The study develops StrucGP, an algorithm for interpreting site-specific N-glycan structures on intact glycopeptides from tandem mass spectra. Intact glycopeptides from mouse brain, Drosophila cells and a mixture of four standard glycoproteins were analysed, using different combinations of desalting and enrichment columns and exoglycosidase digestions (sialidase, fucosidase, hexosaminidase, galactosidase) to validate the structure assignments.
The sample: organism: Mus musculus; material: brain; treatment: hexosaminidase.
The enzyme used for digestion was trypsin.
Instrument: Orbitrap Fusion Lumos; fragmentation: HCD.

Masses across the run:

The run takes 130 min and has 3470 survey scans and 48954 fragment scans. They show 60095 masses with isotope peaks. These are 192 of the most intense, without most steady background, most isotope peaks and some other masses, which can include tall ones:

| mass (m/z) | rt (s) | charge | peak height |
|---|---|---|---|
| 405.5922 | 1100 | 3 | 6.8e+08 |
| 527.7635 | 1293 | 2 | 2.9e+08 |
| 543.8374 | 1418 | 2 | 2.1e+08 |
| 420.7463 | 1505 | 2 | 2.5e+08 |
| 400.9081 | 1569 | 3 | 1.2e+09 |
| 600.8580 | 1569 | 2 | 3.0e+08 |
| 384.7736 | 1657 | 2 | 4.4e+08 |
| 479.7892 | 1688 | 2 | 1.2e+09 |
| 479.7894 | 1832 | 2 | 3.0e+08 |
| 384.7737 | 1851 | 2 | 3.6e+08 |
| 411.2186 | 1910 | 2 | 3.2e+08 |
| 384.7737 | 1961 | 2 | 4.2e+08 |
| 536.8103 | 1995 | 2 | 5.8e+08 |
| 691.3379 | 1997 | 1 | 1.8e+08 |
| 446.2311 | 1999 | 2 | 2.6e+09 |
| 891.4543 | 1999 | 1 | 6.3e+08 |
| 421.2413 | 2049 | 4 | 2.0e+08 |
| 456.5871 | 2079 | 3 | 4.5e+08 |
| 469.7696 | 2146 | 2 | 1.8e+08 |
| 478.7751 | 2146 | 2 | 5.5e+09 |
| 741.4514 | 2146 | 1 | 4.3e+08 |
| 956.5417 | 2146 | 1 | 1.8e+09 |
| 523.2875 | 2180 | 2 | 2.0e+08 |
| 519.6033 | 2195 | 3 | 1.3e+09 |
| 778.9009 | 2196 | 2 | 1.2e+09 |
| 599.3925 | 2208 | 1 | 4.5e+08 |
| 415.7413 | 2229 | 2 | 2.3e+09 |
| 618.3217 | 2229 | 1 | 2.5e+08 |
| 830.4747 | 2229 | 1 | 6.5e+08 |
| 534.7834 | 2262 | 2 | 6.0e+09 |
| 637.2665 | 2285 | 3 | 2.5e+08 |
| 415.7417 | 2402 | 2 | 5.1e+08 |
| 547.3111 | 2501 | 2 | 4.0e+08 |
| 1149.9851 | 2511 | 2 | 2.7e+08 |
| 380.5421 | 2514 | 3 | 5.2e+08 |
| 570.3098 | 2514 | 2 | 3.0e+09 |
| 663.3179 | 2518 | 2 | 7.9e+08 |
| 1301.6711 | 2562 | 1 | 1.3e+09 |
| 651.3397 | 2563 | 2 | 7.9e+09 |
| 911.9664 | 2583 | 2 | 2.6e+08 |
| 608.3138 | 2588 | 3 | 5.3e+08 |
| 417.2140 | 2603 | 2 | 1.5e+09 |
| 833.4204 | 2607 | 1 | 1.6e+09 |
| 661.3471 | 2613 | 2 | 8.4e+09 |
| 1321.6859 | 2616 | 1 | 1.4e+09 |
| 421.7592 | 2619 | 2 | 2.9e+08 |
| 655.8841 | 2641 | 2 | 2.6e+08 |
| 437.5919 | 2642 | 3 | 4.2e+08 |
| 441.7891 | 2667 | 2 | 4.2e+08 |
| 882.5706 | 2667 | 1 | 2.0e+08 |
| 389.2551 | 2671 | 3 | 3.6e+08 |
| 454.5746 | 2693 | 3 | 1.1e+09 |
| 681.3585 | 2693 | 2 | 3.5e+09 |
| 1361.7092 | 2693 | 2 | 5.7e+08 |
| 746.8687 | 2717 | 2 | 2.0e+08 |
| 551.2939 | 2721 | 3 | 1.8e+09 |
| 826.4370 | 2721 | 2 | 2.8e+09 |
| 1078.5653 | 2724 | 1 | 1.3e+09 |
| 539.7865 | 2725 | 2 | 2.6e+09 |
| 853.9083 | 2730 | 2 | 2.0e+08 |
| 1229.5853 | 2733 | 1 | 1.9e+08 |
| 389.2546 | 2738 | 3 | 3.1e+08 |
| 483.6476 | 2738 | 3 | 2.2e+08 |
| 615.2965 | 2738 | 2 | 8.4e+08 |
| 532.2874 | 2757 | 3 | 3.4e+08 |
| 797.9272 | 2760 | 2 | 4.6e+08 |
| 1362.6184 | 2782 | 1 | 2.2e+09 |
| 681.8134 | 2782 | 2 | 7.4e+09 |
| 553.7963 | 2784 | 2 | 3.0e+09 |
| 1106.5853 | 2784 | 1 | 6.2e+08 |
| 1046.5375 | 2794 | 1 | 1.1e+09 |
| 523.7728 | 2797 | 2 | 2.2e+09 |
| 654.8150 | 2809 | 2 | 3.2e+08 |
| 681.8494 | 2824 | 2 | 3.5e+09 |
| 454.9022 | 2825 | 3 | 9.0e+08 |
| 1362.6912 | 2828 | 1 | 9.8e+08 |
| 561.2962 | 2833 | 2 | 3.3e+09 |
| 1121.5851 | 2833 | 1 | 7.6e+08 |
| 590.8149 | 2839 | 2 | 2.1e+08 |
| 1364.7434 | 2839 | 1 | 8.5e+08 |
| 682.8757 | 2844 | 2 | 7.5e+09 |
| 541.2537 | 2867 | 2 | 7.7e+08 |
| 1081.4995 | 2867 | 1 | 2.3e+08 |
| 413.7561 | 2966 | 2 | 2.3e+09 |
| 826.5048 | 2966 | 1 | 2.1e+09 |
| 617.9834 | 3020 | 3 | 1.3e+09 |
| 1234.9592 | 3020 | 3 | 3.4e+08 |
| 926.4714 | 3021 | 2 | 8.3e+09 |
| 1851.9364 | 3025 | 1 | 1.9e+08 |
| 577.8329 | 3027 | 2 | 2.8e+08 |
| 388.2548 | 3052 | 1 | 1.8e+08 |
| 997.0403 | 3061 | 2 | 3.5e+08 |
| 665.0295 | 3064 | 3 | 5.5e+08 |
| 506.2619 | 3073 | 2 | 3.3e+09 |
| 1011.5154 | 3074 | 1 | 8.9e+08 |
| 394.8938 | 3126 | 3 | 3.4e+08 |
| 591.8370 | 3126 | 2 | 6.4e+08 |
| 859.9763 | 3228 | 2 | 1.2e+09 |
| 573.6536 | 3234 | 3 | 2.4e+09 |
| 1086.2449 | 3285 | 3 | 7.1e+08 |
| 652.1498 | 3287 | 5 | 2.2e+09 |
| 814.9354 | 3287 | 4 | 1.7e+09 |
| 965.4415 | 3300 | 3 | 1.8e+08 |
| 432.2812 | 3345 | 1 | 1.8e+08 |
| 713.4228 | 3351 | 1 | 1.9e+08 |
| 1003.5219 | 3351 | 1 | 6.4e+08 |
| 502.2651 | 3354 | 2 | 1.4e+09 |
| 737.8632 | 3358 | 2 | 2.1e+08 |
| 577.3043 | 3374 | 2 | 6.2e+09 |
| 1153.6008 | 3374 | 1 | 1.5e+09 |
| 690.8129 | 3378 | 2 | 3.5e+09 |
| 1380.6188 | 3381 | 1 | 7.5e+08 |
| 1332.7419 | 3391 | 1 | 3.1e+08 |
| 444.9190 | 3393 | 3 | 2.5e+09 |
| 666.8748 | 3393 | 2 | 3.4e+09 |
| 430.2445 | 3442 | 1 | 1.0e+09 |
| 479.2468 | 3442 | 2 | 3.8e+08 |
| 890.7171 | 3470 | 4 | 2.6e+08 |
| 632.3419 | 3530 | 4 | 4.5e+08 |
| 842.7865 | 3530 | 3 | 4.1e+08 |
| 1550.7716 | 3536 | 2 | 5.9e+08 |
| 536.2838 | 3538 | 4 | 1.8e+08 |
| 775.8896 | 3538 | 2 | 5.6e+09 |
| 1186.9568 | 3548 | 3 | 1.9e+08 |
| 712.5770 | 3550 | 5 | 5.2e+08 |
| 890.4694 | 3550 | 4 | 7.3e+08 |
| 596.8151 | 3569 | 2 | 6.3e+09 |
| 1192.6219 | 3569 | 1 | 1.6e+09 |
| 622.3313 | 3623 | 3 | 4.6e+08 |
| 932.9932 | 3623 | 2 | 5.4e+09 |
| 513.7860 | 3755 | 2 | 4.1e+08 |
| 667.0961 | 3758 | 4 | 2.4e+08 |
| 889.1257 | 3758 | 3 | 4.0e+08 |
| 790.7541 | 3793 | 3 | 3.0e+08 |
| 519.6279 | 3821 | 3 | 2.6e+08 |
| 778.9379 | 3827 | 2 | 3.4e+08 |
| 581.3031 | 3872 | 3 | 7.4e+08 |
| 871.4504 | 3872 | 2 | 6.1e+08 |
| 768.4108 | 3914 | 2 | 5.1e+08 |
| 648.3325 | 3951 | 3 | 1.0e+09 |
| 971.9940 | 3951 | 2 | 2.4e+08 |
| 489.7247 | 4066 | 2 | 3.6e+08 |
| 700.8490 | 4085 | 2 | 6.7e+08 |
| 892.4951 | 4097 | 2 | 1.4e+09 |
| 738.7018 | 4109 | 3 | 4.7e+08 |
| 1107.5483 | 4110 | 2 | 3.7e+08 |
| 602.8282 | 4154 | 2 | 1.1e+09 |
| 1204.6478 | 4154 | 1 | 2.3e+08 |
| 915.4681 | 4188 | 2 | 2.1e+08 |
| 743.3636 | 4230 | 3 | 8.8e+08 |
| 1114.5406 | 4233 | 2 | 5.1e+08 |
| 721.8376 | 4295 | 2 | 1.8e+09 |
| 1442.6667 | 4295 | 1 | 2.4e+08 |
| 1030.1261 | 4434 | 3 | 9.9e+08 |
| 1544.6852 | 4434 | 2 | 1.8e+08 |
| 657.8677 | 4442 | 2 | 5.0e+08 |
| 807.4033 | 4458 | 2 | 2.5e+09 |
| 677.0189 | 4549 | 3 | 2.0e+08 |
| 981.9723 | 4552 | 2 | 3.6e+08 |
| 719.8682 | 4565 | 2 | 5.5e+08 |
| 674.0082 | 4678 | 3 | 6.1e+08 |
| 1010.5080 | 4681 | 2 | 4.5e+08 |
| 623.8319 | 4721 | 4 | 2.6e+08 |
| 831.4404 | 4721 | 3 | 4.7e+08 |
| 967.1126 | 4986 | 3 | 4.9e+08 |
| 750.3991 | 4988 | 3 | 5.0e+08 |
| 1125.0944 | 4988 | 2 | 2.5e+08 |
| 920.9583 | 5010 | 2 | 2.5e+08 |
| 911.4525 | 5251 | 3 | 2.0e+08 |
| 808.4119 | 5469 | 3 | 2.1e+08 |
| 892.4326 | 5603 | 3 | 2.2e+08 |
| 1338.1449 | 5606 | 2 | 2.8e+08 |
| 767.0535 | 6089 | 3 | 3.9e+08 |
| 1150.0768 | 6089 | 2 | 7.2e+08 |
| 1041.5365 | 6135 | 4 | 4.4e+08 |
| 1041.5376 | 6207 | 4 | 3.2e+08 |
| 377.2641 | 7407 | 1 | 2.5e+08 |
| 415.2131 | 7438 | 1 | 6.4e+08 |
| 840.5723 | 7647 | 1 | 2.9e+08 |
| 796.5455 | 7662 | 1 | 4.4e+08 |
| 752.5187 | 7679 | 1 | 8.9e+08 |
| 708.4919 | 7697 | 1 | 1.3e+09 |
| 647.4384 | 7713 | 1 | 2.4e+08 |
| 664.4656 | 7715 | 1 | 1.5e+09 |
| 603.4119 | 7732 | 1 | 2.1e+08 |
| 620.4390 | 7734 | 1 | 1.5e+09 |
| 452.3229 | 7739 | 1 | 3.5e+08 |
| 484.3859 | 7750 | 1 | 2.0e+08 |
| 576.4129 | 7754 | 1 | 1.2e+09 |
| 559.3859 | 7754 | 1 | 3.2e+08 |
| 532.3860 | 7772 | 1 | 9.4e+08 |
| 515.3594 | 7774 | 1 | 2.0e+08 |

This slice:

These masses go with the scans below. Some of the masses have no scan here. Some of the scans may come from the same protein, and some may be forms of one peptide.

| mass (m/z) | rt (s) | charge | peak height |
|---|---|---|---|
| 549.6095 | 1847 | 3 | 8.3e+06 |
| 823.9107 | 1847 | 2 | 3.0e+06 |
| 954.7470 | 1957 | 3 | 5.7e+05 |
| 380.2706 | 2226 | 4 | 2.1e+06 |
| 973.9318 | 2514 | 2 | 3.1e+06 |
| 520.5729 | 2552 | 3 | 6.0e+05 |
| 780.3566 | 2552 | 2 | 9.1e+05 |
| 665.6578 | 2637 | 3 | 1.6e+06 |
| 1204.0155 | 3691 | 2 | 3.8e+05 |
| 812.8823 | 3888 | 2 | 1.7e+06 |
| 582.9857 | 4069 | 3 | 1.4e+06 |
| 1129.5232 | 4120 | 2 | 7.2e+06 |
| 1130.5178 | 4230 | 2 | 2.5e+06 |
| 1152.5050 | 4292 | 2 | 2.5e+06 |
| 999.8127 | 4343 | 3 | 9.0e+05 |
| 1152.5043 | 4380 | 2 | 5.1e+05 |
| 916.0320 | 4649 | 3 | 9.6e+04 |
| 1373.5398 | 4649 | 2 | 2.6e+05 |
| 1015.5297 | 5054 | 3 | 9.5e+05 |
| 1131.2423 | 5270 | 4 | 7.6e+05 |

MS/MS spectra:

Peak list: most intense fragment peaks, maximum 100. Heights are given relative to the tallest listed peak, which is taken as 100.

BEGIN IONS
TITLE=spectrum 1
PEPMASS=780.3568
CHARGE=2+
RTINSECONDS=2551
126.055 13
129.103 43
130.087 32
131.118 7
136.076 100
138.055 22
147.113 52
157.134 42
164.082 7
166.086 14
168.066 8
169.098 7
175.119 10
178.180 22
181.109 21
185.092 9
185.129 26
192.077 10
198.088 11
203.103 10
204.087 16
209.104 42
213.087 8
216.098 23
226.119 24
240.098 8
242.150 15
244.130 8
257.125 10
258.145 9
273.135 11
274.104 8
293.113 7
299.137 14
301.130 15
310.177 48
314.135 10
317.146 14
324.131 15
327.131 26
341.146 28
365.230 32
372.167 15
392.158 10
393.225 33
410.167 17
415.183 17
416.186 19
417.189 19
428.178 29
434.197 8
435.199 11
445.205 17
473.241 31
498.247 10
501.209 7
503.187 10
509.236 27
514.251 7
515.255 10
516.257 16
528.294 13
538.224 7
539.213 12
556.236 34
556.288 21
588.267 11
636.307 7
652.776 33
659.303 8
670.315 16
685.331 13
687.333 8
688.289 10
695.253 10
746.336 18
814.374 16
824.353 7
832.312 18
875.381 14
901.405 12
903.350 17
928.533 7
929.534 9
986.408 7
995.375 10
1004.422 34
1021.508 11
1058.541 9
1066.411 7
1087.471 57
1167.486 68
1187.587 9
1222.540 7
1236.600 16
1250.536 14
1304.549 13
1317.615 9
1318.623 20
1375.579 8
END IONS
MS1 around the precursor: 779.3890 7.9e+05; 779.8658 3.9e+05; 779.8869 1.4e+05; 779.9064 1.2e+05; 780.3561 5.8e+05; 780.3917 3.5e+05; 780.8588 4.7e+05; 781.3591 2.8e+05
Candidates, best first:
1) AIAHYEQ(+0.98)SADYYK (0.99)
Protein: Beta-soluble NSF attachment protein (Napb, P28663) (or a close relative)
Fragment matches: 136.08 Y immonium, 1167.49 y9, 1087.47 b10, 147.11 y1, 310.18 y2, 129.10 y1-H2O, 209.10 internal-AH, 157.13 a2, 1004.42 y8, 393.23 b4, 652.78 y10 2+, 365.23 a4, 130.09 y1-NH3, 473.24 y3, 185.13 b2, 556.29 b5, 181.11 internal-AH-CO, 746.34 y6, 814.37 b7, 372.17 internal-AHY, 301.13 internal-HY, 1250.54 b11, 875.38 y7, 528.29 a5, 685.33 b6, 1304.55 y10, 901.41 b8, 273.14 internal-HY-CO, 588.27 y4, 688.29 y11 2+, 1375.58 y11, 274.10 internal-SAD, 659.30 y5, 986.41 y8-H2O, 293.11 internal-YE, 501.21 internal-AHYE, 1222.54 a11

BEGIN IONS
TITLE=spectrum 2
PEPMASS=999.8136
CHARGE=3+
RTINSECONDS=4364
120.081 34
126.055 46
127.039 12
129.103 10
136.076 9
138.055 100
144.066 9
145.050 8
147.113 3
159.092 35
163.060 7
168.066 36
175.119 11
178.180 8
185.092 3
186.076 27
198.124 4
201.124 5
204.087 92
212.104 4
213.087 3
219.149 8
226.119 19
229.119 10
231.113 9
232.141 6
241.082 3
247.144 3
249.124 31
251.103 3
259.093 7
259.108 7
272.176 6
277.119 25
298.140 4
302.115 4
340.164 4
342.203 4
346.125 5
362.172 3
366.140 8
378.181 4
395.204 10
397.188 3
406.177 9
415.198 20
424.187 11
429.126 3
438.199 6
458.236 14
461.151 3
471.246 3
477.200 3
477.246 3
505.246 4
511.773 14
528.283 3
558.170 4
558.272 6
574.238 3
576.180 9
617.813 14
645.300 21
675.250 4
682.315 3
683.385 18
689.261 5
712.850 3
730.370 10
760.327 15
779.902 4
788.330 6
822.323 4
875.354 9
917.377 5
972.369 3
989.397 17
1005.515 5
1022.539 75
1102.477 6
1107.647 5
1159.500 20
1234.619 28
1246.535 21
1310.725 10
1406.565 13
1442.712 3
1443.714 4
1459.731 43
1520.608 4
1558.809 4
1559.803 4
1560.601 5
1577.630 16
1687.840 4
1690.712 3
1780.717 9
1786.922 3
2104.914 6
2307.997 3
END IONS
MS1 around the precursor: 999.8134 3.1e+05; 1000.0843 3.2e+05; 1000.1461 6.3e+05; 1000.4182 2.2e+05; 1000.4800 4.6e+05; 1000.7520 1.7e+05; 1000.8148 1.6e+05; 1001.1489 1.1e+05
Candidates, best first:
1) EFFVDDSEEIVEVPQPDPNQPKPEGR (0.90)
Protein: DIP2 disco-interacting protein 2 homolog B (Drosophila) (Dip2b, B2RQC7)
Fragment matches: 1022.54 y9, 1459.73 y13, 120.08 F immonium, 249.12 a2, 1234.62 y11, 277.12 b2, 683.39 y6, 511.77 y9 2+, 617.81 y11 2+, 458.24 y4, 175.12 y1, 424.19 b3, 730.37 y13 2+, 406.18 b3-H2O, 259.11 b2-H2O, 438.20 internal-PQPD, 232.14 y2, 1005.52 y9-NH3, 346.13 internal-SEE, 340.16 internal-PNQ, 342.20 internal-EIV, 1559.80 y14 M+1, 1558.81 y14, 1443.71 y13-NH3 M+1, 1687.84 y15, 505.25 b4-H2O, 779.90 y14 2+, 1442.71 y13-NH3, 471.25 internal-EEIV, 362.17 internal-FVD, 1786.92 y16, 477.20 internal-FVDD, 461.15 internal-DSEE

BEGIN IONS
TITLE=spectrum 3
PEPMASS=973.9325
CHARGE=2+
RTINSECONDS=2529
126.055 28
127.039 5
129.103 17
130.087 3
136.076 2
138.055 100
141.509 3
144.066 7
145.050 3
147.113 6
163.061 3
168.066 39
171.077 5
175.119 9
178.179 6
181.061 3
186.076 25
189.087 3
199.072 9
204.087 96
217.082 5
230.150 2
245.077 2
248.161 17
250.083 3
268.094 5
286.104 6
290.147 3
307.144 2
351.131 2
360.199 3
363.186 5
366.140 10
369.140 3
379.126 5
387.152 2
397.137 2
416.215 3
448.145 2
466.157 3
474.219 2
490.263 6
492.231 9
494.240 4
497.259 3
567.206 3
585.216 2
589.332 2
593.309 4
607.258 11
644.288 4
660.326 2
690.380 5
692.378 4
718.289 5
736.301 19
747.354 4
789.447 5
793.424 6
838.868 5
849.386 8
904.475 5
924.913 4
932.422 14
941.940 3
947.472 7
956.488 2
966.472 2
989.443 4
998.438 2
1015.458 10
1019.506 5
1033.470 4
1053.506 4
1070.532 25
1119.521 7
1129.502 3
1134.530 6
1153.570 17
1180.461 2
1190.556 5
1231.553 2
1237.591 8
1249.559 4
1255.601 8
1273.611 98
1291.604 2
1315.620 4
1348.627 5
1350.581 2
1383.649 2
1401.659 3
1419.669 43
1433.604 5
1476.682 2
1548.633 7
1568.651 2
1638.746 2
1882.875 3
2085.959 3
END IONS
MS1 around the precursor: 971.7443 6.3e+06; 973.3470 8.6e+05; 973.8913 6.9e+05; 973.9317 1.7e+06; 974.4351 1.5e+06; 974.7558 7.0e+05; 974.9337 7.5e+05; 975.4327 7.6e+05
Candidates, best first:
1) N(+876.32)YTVVMSTR (0.90)
Protein: Mammalian ependymin-related protein 1 (Epdr1, Q99M71)
Fragment matches: 138.06 ox HexNAc fragment, 1273.61 Y1, 204.09 ox HexNAc, 1419.67 Y1+Fuc, 168.07 ox HexNAc-2H2O, 186.08 ox HexNAc-H2O, 1070.53 Y0, 366.14 ox HexHexNAc, 175.12 y1, 144.07 ox HexNAc fragment, 793.42 y7, 171.08 internal-ST-H2O, 593.31 y5, 692.38 y6, 494.24 y4, 189.09 internal-ST, 136.08 Y immonium, 1476.68 Y2, 1638.75 Y3, 956.49 y8

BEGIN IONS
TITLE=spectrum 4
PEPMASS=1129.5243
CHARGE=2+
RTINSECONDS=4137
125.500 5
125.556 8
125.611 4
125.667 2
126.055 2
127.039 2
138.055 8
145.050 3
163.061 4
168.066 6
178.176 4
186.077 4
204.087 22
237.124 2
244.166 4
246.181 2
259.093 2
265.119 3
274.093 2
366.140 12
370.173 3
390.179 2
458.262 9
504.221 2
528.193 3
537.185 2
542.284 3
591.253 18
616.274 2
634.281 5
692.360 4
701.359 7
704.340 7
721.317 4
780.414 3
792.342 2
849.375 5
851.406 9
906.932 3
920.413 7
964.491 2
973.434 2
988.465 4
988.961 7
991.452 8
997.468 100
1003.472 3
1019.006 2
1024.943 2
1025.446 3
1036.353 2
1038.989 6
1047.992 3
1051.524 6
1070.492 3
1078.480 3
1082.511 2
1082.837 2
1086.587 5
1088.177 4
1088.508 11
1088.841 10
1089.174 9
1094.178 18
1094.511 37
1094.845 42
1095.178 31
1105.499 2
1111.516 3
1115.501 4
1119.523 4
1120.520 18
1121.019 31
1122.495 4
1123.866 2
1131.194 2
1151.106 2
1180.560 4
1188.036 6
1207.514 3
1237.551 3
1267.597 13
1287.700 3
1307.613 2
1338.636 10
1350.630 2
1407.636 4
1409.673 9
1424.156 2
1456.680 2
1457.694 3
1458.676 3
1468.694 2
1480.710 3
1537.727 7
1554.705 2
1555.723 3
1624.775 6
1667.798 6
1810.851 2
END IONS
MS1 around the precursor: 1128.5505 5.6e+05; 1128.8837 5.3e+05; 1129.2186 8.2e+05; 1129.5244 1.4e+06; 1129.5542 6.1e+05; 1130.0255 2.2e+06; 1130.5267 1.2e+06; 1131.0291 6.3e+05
Candidates, best first:
1) YTPSGQSGAAASESLFISNHAY (0.99)
Protein: Fructose-bisphosphate aldolase A (Aldoa, P05064)
Fragment matches: 997.47 y20 2+, 1121.02 precursor-NH3 2+, 591.25 y5, 1120.52 precursor-H2O 2+, 1267.60 y11, 1338.64 y12, 1409.67 y13, 851.41 y7, 991.45 b11, 704.34 y6, 1537.73 y15, 988.96 y20-NH3 2+, 920.41 b10, 1667.80 b17, 1624.78 y16, 1051.52 y9, 1038.99 b21 2+, 849.38 b9, 634.28 b6, 1180.56 y10, 988.47 y20-H2O 2+, 1407.64 b15, 721.32 b7, 1047.99 y21 2+, 1078.48 b12, 370.17 internal-PSGQ, 1003.47 b20 2+, 1480.71 y14, 265.12 b2, 1554.71 b16, 390.18 y3, 964.49 y8, 237.12 a2, 616.27 b6-H2O, 973.43 b11-H2O, 504.22 y4

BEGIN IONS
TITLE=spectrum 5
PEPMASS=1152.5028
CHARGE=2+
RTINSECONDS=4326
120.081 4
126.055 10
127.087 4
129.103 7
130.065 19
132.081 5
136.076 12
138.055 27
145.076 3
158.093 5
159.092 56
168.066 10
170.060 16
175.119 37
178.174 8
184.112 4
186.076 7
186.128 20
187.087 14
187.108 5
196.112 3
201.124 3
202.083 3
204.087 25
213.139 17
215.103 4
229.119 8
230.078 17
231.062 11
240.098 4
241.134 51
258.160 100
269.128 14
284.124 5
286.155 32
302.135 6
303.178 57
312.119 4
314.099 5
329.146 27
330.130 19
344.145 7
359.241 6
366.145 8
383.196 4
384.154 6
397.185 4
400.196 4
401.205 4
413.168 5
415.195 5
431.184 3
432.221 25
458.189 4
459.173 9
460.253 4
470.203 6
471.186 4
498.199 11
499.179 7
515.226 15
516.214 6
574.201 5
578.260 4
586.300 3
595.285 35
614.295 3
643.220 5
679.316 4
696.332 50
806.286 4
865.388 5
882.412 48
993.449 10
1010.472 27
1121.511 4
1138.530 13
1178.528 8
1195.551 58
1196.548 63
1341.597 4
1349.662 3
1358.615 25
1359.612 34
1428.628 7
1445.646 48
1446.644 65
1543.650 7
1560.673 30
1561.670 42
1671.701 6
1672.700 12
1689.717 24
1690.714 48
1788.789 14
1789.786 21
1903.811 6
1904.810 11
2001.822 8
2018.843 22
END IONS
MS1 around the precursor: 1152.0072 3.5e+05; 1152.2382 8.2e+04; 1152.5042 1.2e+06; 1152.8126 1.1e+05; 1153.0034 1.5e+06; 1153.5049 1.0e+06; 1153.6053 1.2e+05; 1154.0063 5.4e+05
Candidates, best first:
1) WVN(+0.98)DVEDSYGQQWTYEQR (0.50)
2) WVNDVEDSYGQQWTYEQR at M+1 (0.45)
Protein: Sodium/potassium-transporting ATPase subunit alpha-1 (Atp1a1, Q8VDN2)
Fragment matches for the first candidate: 258.16 a2, 1446.64 y11 M+1, 1196.55 y9 M+1, 1195.55 y9, 303.18 y2, 159.09 W immonium, 696.33 y5, 882.41 y6, 1445.65 y11, 1690.71 y13 M+1, 1561.67 y12 M+1, 175.12 y1, 595.29 y4, 1359.61 y10 M+1, 286.16 b2, 1560.67 y12, 1010.47 y7, 432.22 y3, 1358.62 y10, 1689.72 y13, 2018.84 y16, 1789.79 y14 M+1, 330.13 internal-VN(+0.98)D, 1788.79 y14, 1138.53 y8, 136.08 Y immonium, 1672.70 y13-NH3, 1904.81 y15 M+1, 498.20 b4-H2O, 231.06 internal-N(+0.98)D, 993.45 y7-NH3, 459.17 internal-N(+0.98)DVE, 1178.53 y9-NH3, 2001.82 b16, 229.12 internal-VE, 1428.63 y11-NH3, 344.15 internal-DVE, 1543.65 y12-NH3, 499.18 b4-NH3, 516.21 b4, 1671.70 y13-H2O, 384.15 b3-NH3, 1903.81 y15, 865.39 y6-NH3, 187.11 internal-VN(+0.98)-CO, 158.09 y1-NH3, 415.20 y3-NH3, 1341.60 y10-NH3, 1121.51 y8-NH3, 215.10 internal-VN(+0.98), 578.26 y4-NH3, 201.12 internal-VE-CO

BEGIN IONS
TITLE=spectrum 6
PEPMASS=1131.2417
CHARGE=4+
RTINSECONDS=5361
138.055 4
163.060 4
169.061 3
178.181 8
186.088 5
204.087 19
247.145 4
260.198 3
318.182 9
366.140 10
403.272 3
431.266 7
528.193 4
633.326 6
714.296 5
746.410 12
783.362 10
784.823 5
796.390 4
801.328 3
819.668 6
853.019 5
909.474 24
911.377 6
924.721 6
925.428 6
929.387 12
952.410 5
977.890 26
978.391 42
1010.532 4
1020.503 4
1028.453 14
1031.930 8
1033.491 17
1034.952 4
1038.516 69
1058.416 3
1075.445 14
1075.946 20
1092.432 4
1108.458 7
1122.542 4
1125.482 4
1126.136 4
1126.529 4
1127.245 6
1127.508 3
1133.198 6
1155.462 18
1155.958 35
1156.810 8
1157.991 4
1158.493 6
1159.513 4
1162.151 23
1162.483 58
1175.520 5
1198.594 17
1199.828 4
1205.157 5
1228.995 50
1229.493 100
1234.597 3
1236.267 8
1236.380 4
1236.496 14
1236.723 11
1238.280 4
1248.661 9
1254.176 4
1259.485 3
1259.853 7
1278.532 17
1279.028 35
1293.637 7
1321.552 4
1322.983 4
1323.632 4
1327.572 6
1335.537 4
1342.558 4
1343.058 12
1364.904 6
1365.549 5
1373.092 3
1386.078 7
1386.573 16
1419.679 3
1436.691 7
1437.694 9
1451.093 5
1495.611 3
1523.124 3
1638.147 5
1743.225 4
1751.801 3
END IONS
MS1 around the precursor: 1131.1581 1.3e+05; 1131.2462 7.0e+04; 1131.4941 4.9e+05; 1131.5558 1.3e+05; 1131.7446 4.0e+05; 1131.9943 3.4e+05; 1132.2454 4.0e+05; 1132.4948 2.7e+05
Candidates, best first:
1) FVAISDLYEPIDDGSESQVFC(+57.02)SC(+57.02)SYDATTHFETTC(+57.02)NDIK (0.90)
Protein: Rab GDP dissociation inhibitor alpha (Gdi1, P50396)
Fragment matches: 1229.49 y20 2+ M+1, 1038.52 b9, 1162.48 y30 3+ M+1, 1229.00 y20 2+, 1279.03 y21 2+ M+1, 1155.96 y19 2+ M+1, 909.47 b8, 1162.15 y30 3+, 1075.95 y18 2+ M+1, 1155.46 y19 2+, 1278.53 y21 2+, 1386.57 y23 2+ M+1, 1075.45 y18 2+, 746.41 b7, 318.18 b3, 1248.66 b11, 1031.93 y17 2+, 431.27 b4, 1386.08 y23 2+, 633.33 b6, 819.67 y20 3+, 1205.16 y31 3+, 1020.50 b9-H2O, 247.15 b2, 1342.56 y22 2+, 403.27 a4, 260.20 y2, 1751.80 b16, 1127.51 y9

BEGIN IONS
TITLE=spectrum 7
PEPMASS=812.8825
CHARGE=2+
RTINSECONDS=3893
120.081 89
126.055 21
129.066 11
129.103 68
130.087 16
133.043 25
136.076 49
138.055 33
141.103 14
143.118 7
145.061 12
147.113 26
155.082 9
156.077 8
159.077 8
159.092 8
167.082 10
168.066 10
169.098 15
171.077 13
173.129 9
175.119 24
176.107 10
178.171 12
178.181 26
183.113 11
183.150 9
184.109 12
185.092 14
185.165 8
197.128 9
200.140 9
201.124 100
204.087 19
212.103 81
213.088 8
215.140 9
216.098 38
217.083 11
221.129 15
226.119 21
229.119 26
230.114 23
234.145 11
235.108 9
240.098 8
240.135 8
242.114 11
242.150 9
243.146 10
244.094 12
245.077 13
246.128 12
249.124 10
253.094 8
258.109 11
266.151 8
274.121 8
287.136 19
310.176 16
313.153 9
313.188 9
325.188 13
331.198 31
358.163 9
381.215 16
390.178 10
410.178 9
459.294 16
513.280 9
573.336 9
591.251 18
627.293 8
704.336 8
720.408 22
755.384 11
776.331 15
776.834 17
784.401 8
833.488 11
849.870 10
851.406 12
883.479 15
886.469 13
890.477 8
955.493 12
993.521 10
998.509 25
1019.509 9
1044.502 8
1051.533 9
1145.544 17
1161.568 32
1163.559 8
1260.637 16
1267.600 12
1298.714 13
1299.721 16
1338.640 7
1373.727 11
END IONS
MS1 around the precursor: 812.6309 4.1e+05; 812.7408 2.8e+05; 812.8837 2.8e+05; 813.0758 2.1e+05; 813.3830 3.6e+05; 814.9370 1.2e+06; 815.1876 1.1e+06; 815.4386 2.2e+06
Relative to scan 4, this peptide measures about 633.28 Da lighter. The peaks in common include scan 4's y3, y5, y6, y7, y9, y11 and y12. Shifted by that mass: scan 4's b9 to 216.10 (b3 here), b10 to 287.14 (b4 here).
Candidates, best first:
1) SGAAASESLFISNHAY (0.95)
Protein: Fructose-bisphosphate aldolase A (Aldoa, P05064)
Fragment matches: 120.08 F immonium, 136.08 Y immonium, 216.10 b3, 287.14 b4, 591.25 y5, 145.06 b2, 851.41 y7, 1267.60 y11, 390.18 y3, 235.11 y2-H2O, 1051.53 y9, 704.34 y6, 1338.64 y12

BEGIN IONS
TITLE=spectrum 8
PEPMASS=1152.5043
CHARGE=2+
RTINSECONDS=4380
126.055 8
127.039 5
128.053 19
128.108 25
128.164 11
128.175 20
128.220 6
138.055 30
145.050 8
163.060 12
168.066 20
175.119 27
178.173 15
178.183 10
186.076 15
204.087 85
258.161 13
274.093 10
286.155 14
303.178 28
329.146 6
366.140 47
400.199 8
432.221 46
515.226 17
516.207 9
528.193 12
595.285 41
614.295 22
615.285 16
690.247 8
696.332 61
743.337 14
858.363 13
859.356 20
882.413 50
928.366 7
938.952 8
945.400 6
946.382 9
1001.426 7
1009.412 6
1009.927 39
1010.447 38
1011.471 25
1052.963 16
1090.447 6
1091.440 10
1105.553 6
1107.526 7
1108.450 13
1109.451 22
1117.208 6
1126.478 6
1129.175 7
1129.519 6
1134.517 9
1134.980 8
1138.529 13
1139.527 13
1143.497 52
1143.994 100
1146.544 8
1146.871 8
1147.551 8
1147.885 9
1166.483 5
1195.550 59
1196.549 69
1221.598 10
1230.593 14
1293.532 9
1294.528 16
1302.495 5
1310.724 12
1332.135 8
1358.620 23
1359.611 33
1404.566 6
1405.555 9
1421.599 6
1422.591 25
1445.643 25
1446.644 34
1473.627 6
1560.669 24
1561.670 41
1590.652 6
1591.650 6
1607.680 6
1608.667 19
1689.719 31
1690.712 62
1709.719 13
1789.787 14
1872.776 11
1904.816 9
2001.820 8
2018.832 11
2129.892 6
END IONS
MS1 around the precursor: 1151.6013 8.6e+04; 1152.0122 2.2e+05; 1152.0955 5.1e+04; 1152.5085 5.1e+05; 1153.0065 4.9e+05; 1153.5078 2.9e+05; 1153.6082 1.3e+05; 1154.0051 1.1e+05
Candidates, best first:
1) WVNDVEDSYGQQ(+0.98)WTYEQR (0.65)
2) WVNDVEDSYGQQWTYEQR at M+1 (0.25)
Deamidation and a 13C precursor both add about 1 Da.
Protein: Sodium/potassium-transporting ATPase subunit alpha-1 (Atp1a1, Q8VDN2)
Fragment matches for the first candidate: 1143.99 precursor-NH3 2+, 1196.55 y9, 1690.71 y13, 696.33 y5, 1143.50 precursor-H2O 2+, 882.41 y6, 432.22 y3, 595.29 y4, 1561.67 y12, 1009.93 y16 2+, 1446.64 y11, 1359.61 y10, 303.18 y2, 175.12 y1, 1422.59 b12, 1011.47 y7, 614.30 b5, 1608.67 b13, 515.23 b4, 1789.79 y14, 743.34 b6, 286.16 b2, 1139.53 y8, 1709.72 b14, 1108.45 b9, 258.16 a2, 858.36 b7, 1872.78 b15, 2018.83 y16, 1091.44 b9-NH3, 1904.82 y15, 1293.53 b11, 1405.56 b12-NH3, 2001.82 b16, 400.20 b3, 928.37 b8-NH3, 1001.43 y16-NH3 2+, 1591.65 b13-NH3, 1404.57 b12-H2O, 329.15 internal-VND, 945.40 b8, 2129.89 b17, 1090.45 b9-H2O, 1590.65 b13-H2O

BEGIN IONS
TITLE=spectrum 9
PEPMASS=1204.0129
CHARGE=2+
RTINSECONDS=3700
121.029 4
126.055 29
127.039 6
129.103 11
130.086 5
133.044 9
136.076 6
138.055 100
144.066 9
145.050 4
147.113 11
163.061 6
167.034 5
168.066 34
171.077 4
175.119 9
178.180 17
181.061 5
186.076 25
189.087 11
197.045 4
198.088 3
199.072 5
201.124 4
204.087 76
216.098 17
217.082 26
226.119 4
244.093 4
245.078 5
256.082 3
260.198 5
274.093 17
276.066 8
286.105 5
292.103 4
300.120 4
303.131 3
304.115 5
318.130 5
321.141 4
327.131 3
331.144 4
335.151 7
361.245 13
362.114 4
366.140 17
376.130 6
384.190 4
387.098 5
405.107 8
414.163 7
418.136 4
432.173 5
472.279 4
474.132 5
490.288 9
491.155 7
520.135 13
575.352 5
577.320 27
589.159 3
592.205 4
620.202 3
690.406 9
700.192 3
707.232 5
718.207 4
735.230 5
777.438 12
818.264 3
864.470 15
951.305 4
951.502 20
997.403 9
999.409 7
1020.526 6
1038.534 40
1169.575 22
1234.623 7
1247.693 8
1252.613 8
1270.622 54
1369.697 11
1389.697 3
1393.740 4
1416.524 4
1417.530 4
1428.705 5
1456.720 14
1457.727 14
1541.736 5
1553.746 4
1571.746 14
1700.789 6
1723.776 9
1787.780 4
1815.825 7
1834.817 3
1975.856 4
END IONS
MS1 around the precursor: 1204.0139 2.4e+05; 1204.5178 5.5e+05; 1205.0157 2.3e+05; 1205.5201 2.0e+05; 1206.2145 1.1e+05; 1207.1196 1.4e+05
Candidates, best first:
1) SESQC(+57.02)DEDSVTMSSSSLSETLK (0.99)
Protein: Hamartin (Tsc1, Q9EP53)
Fragment matches: 1270.62 y12, 1038.53 y10, 577.32 y5, 217.08 b2, 1169.58 y11, 951.50 y9, 864.47 y8, 1571.75 y15, 1457.73 y14 M+1, 1456.72 y14, 361.25 y3, 520.14 internal-C(+57.02)DED, 777.44 y7, 147.11 y1, 1369.70 y13, 189.09 a2, 129.10 y1-H2O, 133.04 C(cam) immonium, 490.29 y4, 690.41 y6, 405.11 internal-C(+57.02)DE, 1252.61 y12-H2O, 491.16 internal-SQC(+57.02)D, 414.16 b4-H2O, 1815.83 y17, 1020.53 y10-H2O, 1700.79 y16, 376.13 internal-SQC(+57.02), 304.12 b3, 707.23 b6, 199.07 b2-H2O, 260.20 y2, 432.17 b4, 286.11 b3-H2O, 318.13 internal-SET, 387.10 internal-C(+57.02)DE-H2O, 130.09 y1-NH3, 592.21 b5, 951.31 b8, 300.12 internal-SET-H2O, 1975.86 y18, 472.28 y4-H2O, 1553.75 y15-H2O, 818.26 b7-H2O

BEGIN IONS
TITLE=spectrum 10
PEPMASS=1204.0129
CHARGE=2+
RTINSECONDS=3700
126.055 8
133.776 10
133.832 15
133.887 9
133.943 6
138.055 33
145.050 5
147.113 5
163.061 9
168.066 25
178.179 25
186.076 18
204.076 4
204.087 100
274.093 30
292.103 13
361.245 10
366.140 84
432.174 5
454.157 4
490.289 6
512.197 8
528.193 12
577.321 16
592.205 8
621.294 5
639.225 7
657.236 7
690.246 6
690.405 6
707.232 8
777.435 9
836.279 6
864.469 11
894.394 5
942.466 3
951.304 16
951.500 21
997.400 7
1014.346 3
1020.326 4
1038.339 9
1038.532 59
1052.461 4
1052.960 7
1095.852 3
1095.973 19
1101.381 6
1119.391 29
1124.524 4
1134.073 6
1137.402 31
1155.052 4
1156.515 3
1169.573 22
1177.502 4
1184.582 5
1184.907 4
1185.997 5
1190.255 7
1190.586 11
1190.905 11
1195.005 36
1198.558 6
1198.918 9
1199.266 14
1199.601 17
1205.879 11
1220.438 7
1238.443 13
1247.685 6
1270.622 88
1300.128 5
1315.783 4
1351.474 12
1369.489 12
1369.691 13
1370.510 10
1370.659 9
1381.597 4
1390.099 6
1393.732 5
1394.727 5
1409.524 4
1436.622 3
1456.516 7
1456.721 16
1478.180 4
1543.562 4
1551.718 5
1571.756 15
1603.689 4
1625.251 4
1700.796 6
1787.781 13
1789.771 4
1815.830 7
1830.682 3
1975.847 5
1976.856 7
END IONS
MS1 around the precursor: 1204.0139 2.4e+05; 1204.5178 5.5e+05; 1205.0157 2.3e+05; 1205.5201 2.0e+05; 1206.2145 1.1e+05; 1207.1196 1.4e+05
Same precursor as scan 9 and at about the same time. Shared peaks include that scan's y11, y12, y13, y14, y15, y16, y17 and y18.
Candidates, best first:
1) SESQC(+57.02)DEDSVTMSSSSLSETLK (0.99)
Protein: Hamartin (Tsc1, Q9EP53)
Fragment matches: 1270.62 y12, 1038.53 y10, 1195.01 precursor-H2O 2+, 1137.40 b10, 1119.39 b10-H2O, 1169.57 y11, 951.50 y9, 1095.97 y20 2+, 577.32 y5, 951.30 b8, 1456.72 y14, 1571.76 y15, 1238.44 b11, 1369.69 y13, 1351.47 b12-H2O, 1369.49 b12, 864.47 y8, 361.25 y3, 1038.34 b9, 777.44 y7, 707.23 b6, 592.21 b5, 1815.83 y17, 1456.52 b13, 1976.86 y18 M+1, 1052.96 y19 2+ M+1, 1220.44 b11-H2O, 690.41 y6, 1700.80 y16, 836.28 b7, 490.29 y4, 147.11 y1, 1975.85 y18, 432.17 b4, 1020.33 b9-H2O, 1543.56 b14, 1052.46 y19 2+

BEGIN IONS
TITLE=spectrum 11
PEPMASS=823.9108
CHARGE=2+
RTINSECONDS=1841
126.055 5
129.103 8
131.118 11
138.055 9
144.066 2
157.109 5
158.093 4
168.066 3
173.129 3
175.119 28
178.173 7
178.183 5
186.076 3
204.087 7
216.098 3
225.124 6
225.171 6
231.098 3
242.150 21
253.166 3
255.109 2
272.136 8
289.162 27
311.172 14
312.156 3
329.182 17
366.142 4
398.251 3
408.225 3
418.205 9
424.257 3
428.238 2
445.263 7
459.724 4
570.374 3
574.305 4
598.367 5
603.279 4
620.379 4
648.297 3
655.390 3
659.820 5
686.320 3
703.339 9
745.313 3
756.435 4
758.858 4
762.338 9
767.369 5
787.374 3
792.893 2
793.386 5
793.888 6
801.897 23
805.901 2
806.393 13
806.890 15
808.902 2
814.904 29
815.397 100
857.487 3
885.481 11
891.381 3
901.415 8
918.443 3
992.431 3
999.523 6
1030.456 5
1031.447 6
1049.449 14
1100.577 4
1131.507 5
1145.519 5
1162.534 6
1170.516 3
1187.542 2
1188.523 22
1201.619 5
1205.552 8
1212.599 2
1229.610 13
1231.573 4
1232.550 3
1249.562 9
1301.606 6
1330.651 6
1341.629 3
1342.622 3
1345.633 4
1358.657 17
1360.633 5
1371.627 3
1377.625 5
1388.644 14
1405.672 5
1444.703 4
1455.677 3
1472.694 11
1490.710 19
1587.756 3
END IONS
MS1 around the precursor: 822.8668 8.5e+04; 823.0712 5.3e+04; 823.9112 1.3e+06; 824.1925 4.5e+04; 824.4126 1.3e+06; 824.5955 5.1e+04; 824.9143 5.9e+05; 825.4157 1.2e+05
Candidates, best first:
1) RLQSIGTENTEENR (0.99)
Protein: Fructose-bisphosphate aldolase A (Aldoa, P05064)
Fragment matches: 815.40 precursor-NH3 2+, 814.90 precursor-H2O 2+, 175.12 y1, 289.16 y2, 242.15 internal-LQ, 1490.71 y13, 329.18 internal-LQS, 1358.66 b12, 1049.45 y9, 311.17 internal-LQS-H2O, 1229.61 b11, 1472.69 b13, 885.48 b8, 762.34 y6, 418.21 y3, 1249.56 y11, 272.14 y2-NH3, 1031.45 y9-H2O, 999.52 b9, 1162.53 y10, 157.11 y1-H2O, 1145.52 y10-NH3, 1201.62 a11, 1377.63 y12, 598.37 b5, 1100.58 b10, 158.09 y1-NH3, 1444.70 a13, 756.44 b7, 745.31 y6-NH3, 1342.62 b12-NH3 M+1, 216.10 internal-QS, 648.30 y5, 231.10 internal-TE, 857.49 a8, 1341.63 b12-NH3, 570.37 a5, 253.17 b2-NH3, 891.38 y7, 1455.68 b13-NH3, 1232.55 y11-NH3, 992.43 y8, 655.39 b6, 398.25 b3

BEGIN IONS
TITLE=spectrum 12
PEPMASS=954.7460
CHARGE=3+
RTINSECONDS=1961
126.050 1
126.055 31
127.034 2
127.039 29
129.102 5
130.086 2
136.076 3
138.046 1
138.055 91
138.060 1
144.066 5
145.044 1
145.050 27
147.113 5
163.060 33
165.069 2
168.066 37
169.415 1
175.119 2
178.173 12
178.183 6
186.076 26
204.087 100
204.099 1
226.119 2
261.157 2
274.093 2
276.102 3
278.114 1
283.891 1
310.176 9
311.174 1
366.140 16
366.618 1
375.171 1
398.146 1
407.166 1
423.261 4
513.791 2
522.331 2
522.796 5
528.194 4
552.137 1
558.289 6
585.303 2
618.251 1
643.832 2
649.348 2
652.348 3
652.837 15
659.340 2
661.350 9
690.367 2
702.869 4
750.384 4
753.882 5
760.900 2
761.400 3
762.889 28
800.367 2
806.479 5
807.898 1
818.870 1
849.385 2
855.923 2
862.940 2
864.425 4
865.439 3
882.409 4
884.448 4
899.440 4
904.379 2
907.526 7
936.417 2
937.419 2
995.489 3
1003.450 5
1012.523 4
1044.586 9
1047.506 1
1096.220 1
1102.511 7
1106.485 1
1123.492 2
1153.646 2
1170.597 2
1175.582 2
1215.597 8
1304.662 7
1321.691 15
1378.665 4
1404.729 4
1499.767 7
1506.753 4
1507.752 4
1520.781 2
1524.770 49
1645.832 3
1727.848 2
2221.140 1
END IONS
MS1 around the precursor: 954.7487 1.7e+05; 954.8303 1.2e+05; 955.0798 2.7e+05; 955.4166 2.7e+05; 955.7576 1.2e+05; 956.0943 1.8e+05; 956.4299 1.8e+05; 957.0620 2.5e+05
Candidates, best first:
1) YN(+1540.53)HTGQVVIYK (0.90)
Protein: Integrin alpha-1 (Itga1, Q3V3R4)
Fragment matches: 204.09 ox HexNAc, 138.06 ox HexNAc fragment, 1524.77 Y1, 168.07 ox HexNAc-2H2O, 762.89 Y1 2+, 186.08 ox HexNAc-H2O, 366.14 ox HexHexNAc, 1321.69 Y0, 661.35 Y0 2+, 310.18 y2, 1044.59 y9, 907.53 y8, 806.48 y7, 147.11 y1, 129.10 y1-H2O, 144.07 ox HexNAc fragment, 522.80 y9 2+, 1012.52 b9, 882.41 b8-NH3, 423.26 y3, 864.43 Y2 2+, 528.19 ox Hex2HexNAc, 899.44 b8, 995.49 b9-NH3, 136.08 Y immonium, 800.37 b7, 522.33 y4, 130.09 y1-NH3, 513.79 y9-H2O 2+, 1175.58 b10, 1727.85 Y2, 398.15 b3-NH3, 278.11 b2

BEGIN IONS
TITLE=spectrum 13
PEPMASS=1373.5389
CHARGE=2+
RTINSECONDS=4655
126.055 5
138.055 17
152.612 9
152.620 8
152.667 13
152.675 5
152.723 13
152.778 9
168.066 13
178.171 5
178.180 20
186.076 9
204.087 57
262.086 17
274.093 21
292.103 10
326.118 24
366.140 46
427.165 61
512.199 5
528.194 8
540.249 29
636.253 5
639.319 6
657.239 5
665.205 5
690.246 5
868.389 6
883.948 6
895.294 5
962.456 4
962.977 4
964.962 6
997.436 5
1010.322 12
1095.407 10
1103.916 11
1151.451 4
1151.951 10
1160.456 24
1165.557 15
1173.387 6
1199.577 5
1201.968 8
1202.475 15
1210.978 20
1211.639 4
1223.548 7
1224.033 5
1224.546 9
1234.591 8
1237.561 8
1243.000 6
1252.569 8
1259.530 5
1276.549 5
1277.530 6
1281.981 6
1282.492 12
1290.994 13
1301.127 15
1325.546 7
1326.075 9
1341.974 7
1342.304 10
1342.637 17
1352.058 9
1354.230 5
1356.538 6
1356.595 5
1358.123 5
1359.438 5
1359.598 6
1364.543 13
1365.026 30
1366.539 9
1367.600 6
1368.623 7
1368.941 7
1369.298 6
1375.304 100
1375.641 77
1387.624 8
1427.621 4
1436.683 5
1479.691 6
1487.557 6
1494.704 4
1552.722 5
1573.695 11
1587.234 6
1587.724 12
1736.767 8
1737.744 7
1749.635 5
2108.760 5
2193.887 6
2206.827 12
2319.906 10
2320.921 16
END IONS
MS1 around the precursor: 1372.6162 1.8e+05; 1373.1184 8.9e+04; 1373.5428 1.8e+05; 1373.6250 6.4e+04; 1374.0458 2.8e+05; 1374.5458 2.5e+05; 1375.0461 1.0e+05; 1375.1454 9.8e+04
Candidates, best first:
1) TC(+57.02)NC(+57.02)ETEDYGEKFDENDVITC(+57.02)F (0.99)
Protein: Heterogeneous nuclear ribonucleoprotein U (Hnrnpu, Q8VEK3)
Fragment matches: 427.17 y3, 1365.03 precursor-NH3 2+, 540.25 y4, 1160.46 b19 2+, 326.12 y2, 1210.98 b20 2+, 262.09 b2, 2320.92 b19 M+1, 1202.48 b20-NH3 2+, 1290.99 b21 2+, 1364.54 precursor-H2O 2+, 2206.83 b18, 1282.49 b21-NH3 2+, 1010.32 b8, 1103.92 b18 2+, 1573.70 y13, 1151.95 b19-NH3 2+, 2319.91 b19, 1095.41 b18-NH3 2+, 1736.77 y14, 1387.62 y11, 1201.97 b20-H2O 2+, 639.32 y5, 1281.98 b21-H2O 2+, 868.39 y7, 1243.00 y20 2+, 1487.56 b12, 1173.39 b9, 2193.89 y18-NH3, 665.21 b5, 1259.53 y10, 1359.44 b11, 1749.64 b14, 895.29 b7, 997.44 y8, 1151.45 b19-H2O 2+

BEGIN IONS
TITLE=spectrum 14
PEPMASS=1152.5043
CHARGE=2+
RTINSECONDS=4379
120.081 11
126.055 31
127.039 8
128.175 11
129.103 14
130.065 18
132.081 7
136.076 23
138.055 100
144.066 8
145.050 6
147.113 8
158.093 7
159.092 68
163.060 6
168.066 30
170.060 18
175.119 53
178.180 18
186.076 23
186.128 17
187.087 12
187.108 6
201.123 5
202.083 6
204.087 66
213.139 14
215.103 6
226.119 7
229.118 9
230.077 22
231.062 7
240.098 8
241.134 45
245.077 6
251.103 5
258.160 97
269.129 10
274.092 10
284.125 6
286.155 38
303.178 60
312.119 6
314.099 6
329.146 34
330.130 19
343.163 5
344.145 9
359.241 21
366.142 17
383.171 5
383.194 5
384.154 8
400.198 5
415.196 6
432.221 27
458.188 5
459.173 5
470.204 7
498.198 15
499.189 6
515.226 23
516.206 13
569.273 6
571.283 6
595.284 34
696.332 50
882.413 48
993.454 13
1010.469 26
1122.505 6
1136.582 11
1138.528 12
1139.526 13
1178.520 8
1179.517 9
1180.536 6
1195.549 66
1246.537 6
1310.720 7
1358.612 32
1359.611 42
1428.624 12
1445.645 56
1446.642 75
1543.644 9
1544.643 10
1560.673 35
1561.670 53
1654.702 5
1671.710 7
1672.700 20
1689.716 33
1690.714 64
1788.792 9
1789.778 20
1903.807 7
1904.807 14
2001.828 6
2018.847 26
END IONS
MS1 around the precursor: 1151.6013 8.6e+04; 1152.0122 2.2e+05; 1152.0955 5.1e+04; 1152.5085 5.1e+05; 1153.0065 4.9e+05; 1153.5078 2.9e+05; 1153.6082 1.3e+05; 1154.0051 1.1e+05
Candidates, best first:
1) WVNDVEDSYGQQWTYEQR at M+1 (0.70)
2) WVN(+0.98)DVEDSYGQQWTYEQR (0.10)
Protein: Sodium/potassium-transporting ATPase subunit alpha-1 (Atp1a1, Q8VDN2), if the peptide is right
Fragment matches for the first candidate: 258.16 a2, 1446.64 y11 M+1, 159.09 W immonium, 1195.55 y9, 1690.71 b14-H2O, 303.18 y2, 1445.65 y11, 1561.67 y12 M+1, 175.12 y1, 696.33 y5, 882.41 y6, 1359.61 y10 M+1, 286.16 b2, 1560.67 y12, 595.28 y4, 329.15 internal-VND, 1689.72 y13, 1358.61 y10, 432.22 y3, 1010.47 y7, 136.08 Y immonium, 515.23 b4, 230.08 internal-ND, 1672.70 y13-NH3, 498.20 b4-NH3, 1904.81 y15 M+1, 1139.53 y8 M+1, 1138.53 y8, 1428.62 y11-NH3, 1544.64 y12-NH3 M+1, 344.15 internal-DVE, 1543.64 y12-NH3, 1179.52 y9-NH3 M+1, 229.12 internal-VE, 1788.79 y14, 1178.52 y9-NH3, 1671.71 y13-H2O, 1903.81 y15, 158.09 y1-NH3, 187.11 internal-DV-CO, 215.10 internal-DV, 415.20 y3-NH3, 245.08 internal-ED, 202.08 internal-ND-CO, 201.12 internal-VE-CO, 251.10 internal-SY, 459.17 internal-DVED, 400.20 b3, 458.19 internal-NDVE, 383.17 b3-NH3

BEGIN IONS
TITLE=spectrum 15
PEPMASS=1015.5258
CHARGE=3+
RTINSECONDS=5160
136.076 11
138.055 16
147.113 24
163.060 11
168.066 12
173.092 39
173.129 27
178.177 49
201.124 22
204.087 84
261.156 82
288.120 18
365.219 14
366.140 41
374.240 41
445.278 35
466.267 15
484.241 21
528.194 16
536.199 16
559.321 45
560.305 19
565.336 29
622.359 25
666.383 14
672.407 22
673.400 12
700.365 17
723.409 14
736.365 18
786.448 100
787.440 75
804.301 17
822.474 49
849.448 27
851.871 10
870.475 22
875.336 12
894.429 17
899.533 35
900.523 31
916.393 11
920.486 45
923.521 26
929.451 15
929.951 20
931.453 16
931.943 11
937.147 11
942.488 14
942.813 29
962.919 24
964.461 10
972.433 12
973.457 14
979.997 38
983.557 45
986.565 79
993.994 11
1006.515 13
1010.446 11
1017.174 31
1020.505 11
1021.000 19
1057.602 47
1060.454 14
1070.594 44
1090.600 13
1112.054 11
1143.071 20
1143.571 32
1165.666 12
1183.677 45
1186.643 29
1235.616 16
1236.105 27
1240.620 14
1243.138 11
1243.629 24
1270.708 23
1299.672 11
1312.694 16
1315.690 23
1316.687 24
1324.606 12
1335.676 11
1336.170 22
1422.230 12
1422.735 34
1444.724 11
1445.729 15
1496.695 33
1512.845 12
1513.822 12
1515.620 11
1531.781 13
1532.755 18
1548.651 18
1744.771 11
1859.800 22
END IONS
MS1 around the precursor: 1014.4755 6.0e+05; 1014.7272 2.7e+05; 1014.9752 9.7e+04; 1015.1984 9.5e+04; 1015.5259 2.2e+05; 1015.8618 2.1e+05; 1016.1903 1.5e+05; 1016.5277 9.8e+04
Candidates, best first:
1) TVPPAVTGVTFLSGGQ(+0.98)SEEEASINLNAINK (0.50)
2) TVPPAVTGVTFLSGGQSEEEASINLNAINK at M+1 (0.40)
Deamidation and a 13C precursor both add about 1 Da.
Protein: Fructose-bisphosphate aldolase A (Aldoa, P05064)
Fragment matches for the first candidate: 786.45 y7, 261.16 y2, 986.57 y9, 822.47 b9, 1057.60 y10, 1183.68 b12, 559.32 y5, 1070.59 b11, 374.24 y3, 899.53 y8, 445.28 y4, 565.34 b6, 1186.64 y11, 173.13 a2, 923.52 b10, 1316.69 y12 M+1, 147.11 y1, 1270.71 b13, 1315.69 y12, 672.41 y6, 201.12 b2, 288.12 internal-EAS, 931.45 y18 2+, 466.27 b5, 1445.73 y13 M+1, 1240.62 y24 2+, 723.41 b8, 365.22 internal-VPPA, 666.38 b7, 1165.67 b12-H2O, 1112.05 y21 2+, 1444.72 y13

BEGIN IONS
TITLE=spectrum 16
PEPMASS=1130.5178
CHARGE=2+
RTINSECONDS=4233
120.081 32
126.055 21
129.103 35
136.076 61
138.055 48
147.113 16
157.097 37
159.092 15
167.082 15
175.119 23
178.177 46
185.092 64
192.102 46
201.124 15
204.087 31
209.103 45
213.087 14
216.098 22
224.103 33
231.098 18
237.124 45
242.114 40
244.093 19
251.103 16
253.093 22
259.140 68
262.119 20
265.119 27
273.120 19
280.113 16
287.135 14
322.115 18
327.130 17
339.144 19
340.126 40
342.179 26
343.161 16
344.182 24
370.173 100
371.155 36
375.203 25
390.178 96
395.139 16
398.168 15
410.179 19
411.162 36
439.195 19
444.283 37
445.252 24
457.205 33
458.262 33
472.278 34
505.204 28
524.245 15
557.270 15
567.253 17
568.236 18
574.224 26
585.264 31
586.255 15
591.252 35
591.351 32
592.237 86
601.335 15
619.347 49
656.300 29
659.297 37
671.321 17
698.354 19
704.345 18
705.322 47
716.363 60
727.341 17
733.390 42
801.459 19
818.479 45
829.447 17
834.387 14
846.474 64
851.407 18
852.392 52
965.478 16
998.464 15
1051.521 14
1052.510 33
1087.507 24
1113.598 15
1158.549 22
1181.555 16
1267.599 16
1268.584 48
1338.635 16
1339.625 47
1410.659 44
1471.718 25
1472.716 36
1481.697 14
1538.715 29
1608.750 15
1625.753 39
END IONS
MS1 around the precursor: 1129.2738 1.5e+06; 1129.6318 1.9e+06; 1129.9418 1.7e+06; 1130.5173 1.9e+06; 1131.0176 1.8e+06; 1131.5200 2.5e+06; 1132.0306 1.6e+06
Candidates, best first:
1) YTPSGQSGAAASESLFISN(+0.98)HAY at M+1 (0.85)
Protein: Fructose-bisphosphate aldolase A (Aldoa, P05064)
Fragment matches: 370.17 internal-PSGQ, 390.18 y3, 592.24 y5, 136.08 Y immonium, 852.39 y7, 1268.58 y11, 1339.63 y12, 705.32 y6, 237.12 a2, 1410.66 y13, 242.11 internal-PSG, 340.13 internal-SN(+0.98)H, 1625.75 y16, 411.16 internal-SN(+0.98)HA, 457.21 internal-PSGQS, 224.10 internal-PSG-H2O, 1052.51 y9, 120.08 F immonium, 1538.72 y15, 505.20 y4, 265.12 b2, 574.22 y5-H2O, 216.10 internal-SGA, 273.12 internal-SGQ, 322.12 internal-SN(+0.98)H-H2O, 965.48 y8, 1181.56 y10, 343.16 internal-TPSG, 1481.70 y14, 287.14 internal-SGAA, 834.39 y7-H2O

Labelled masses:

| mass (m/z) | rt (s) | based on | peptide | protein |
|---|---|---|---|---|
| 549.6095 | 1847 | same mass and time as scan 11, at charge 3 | RLQSIGTENTEENR | Aldoa |
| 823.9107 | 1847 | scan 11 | RLQSIGTENTEENR | Aldoa |
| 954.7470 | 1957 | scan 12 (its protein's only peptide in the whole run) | YN(+1540.53)HTGQVVIYK | Itga1 (rests on one peptide) |
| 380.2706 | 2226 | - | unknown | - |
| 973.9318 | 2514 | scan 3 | N(+876.32)YTVVMSTR | Epdr1 |
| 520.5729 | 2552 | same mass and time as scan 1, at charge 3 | AIAHYEQ(+0.98)SADYYK | Napb (or a close relative) |
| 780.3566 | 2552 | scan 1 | AIAHYEQ(+0.98)SADYYK | Napb (or a close relative) |
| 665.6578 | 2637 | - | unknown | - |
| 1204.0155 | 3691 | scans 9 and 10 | SESQC(+57.02)DEDSVTMSSSSLSETLK | Tsc1 |
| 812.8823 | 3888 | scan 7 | SGAAASESLFISNHAY | Aldoa |
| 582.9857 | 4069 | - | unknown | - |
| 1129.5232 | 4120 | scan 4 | YTPSGQSGAAASESLFISNHAY | Aldoa |
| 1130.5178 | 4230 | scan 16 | YTPSGQSGAAASESLFISN(+0.98)HAY at M+1 | Aldoa |
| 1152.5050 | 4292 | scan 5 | WVN(+0.98)DVEDSYGQQWTYEQR (modification uncertain) | Atp1a1 |
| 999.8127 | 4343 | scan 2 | EFFVDDSEEIVEVPQPDPNQPKPEGR | Dip2b |
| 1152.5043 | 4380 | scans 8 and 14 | WVNDVEDSYGQQWTYEQR at M+1 (uncertain) | Atp1a1, if the peptide is right |
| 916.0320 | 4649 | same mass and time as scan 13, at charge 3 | TC(+57.02)NC(+57.02)ETEDYGEKFDENDVITC(+57.02)F | Hnrnpu |
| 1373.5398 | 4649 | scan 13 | TC(+57.02)NC(+57.02)ETEDYGEKFDENDVITC(+57.02)F | Hnrnpu |
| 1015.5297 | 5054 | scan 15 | TVPPAVTGVTFLSGGQ(+0.98)SEEEASINLNAINK (uncertain) | Aldoa |
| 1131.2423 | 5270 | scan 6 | FVAISDLYEPIDDGSESQVFC(+57.02)SC(+57.02)SYDATTHFETTC(+57.02)NDIK | Gdi1 |

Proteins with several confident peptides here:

- Scans 4, 7, 11, 15 and 16: 4 peptides of Fructose-bisphosphate aldolase A (Aldoa, P05064). These scans cover residues 43-56, 260-289 and 343-364 of its 364 residues.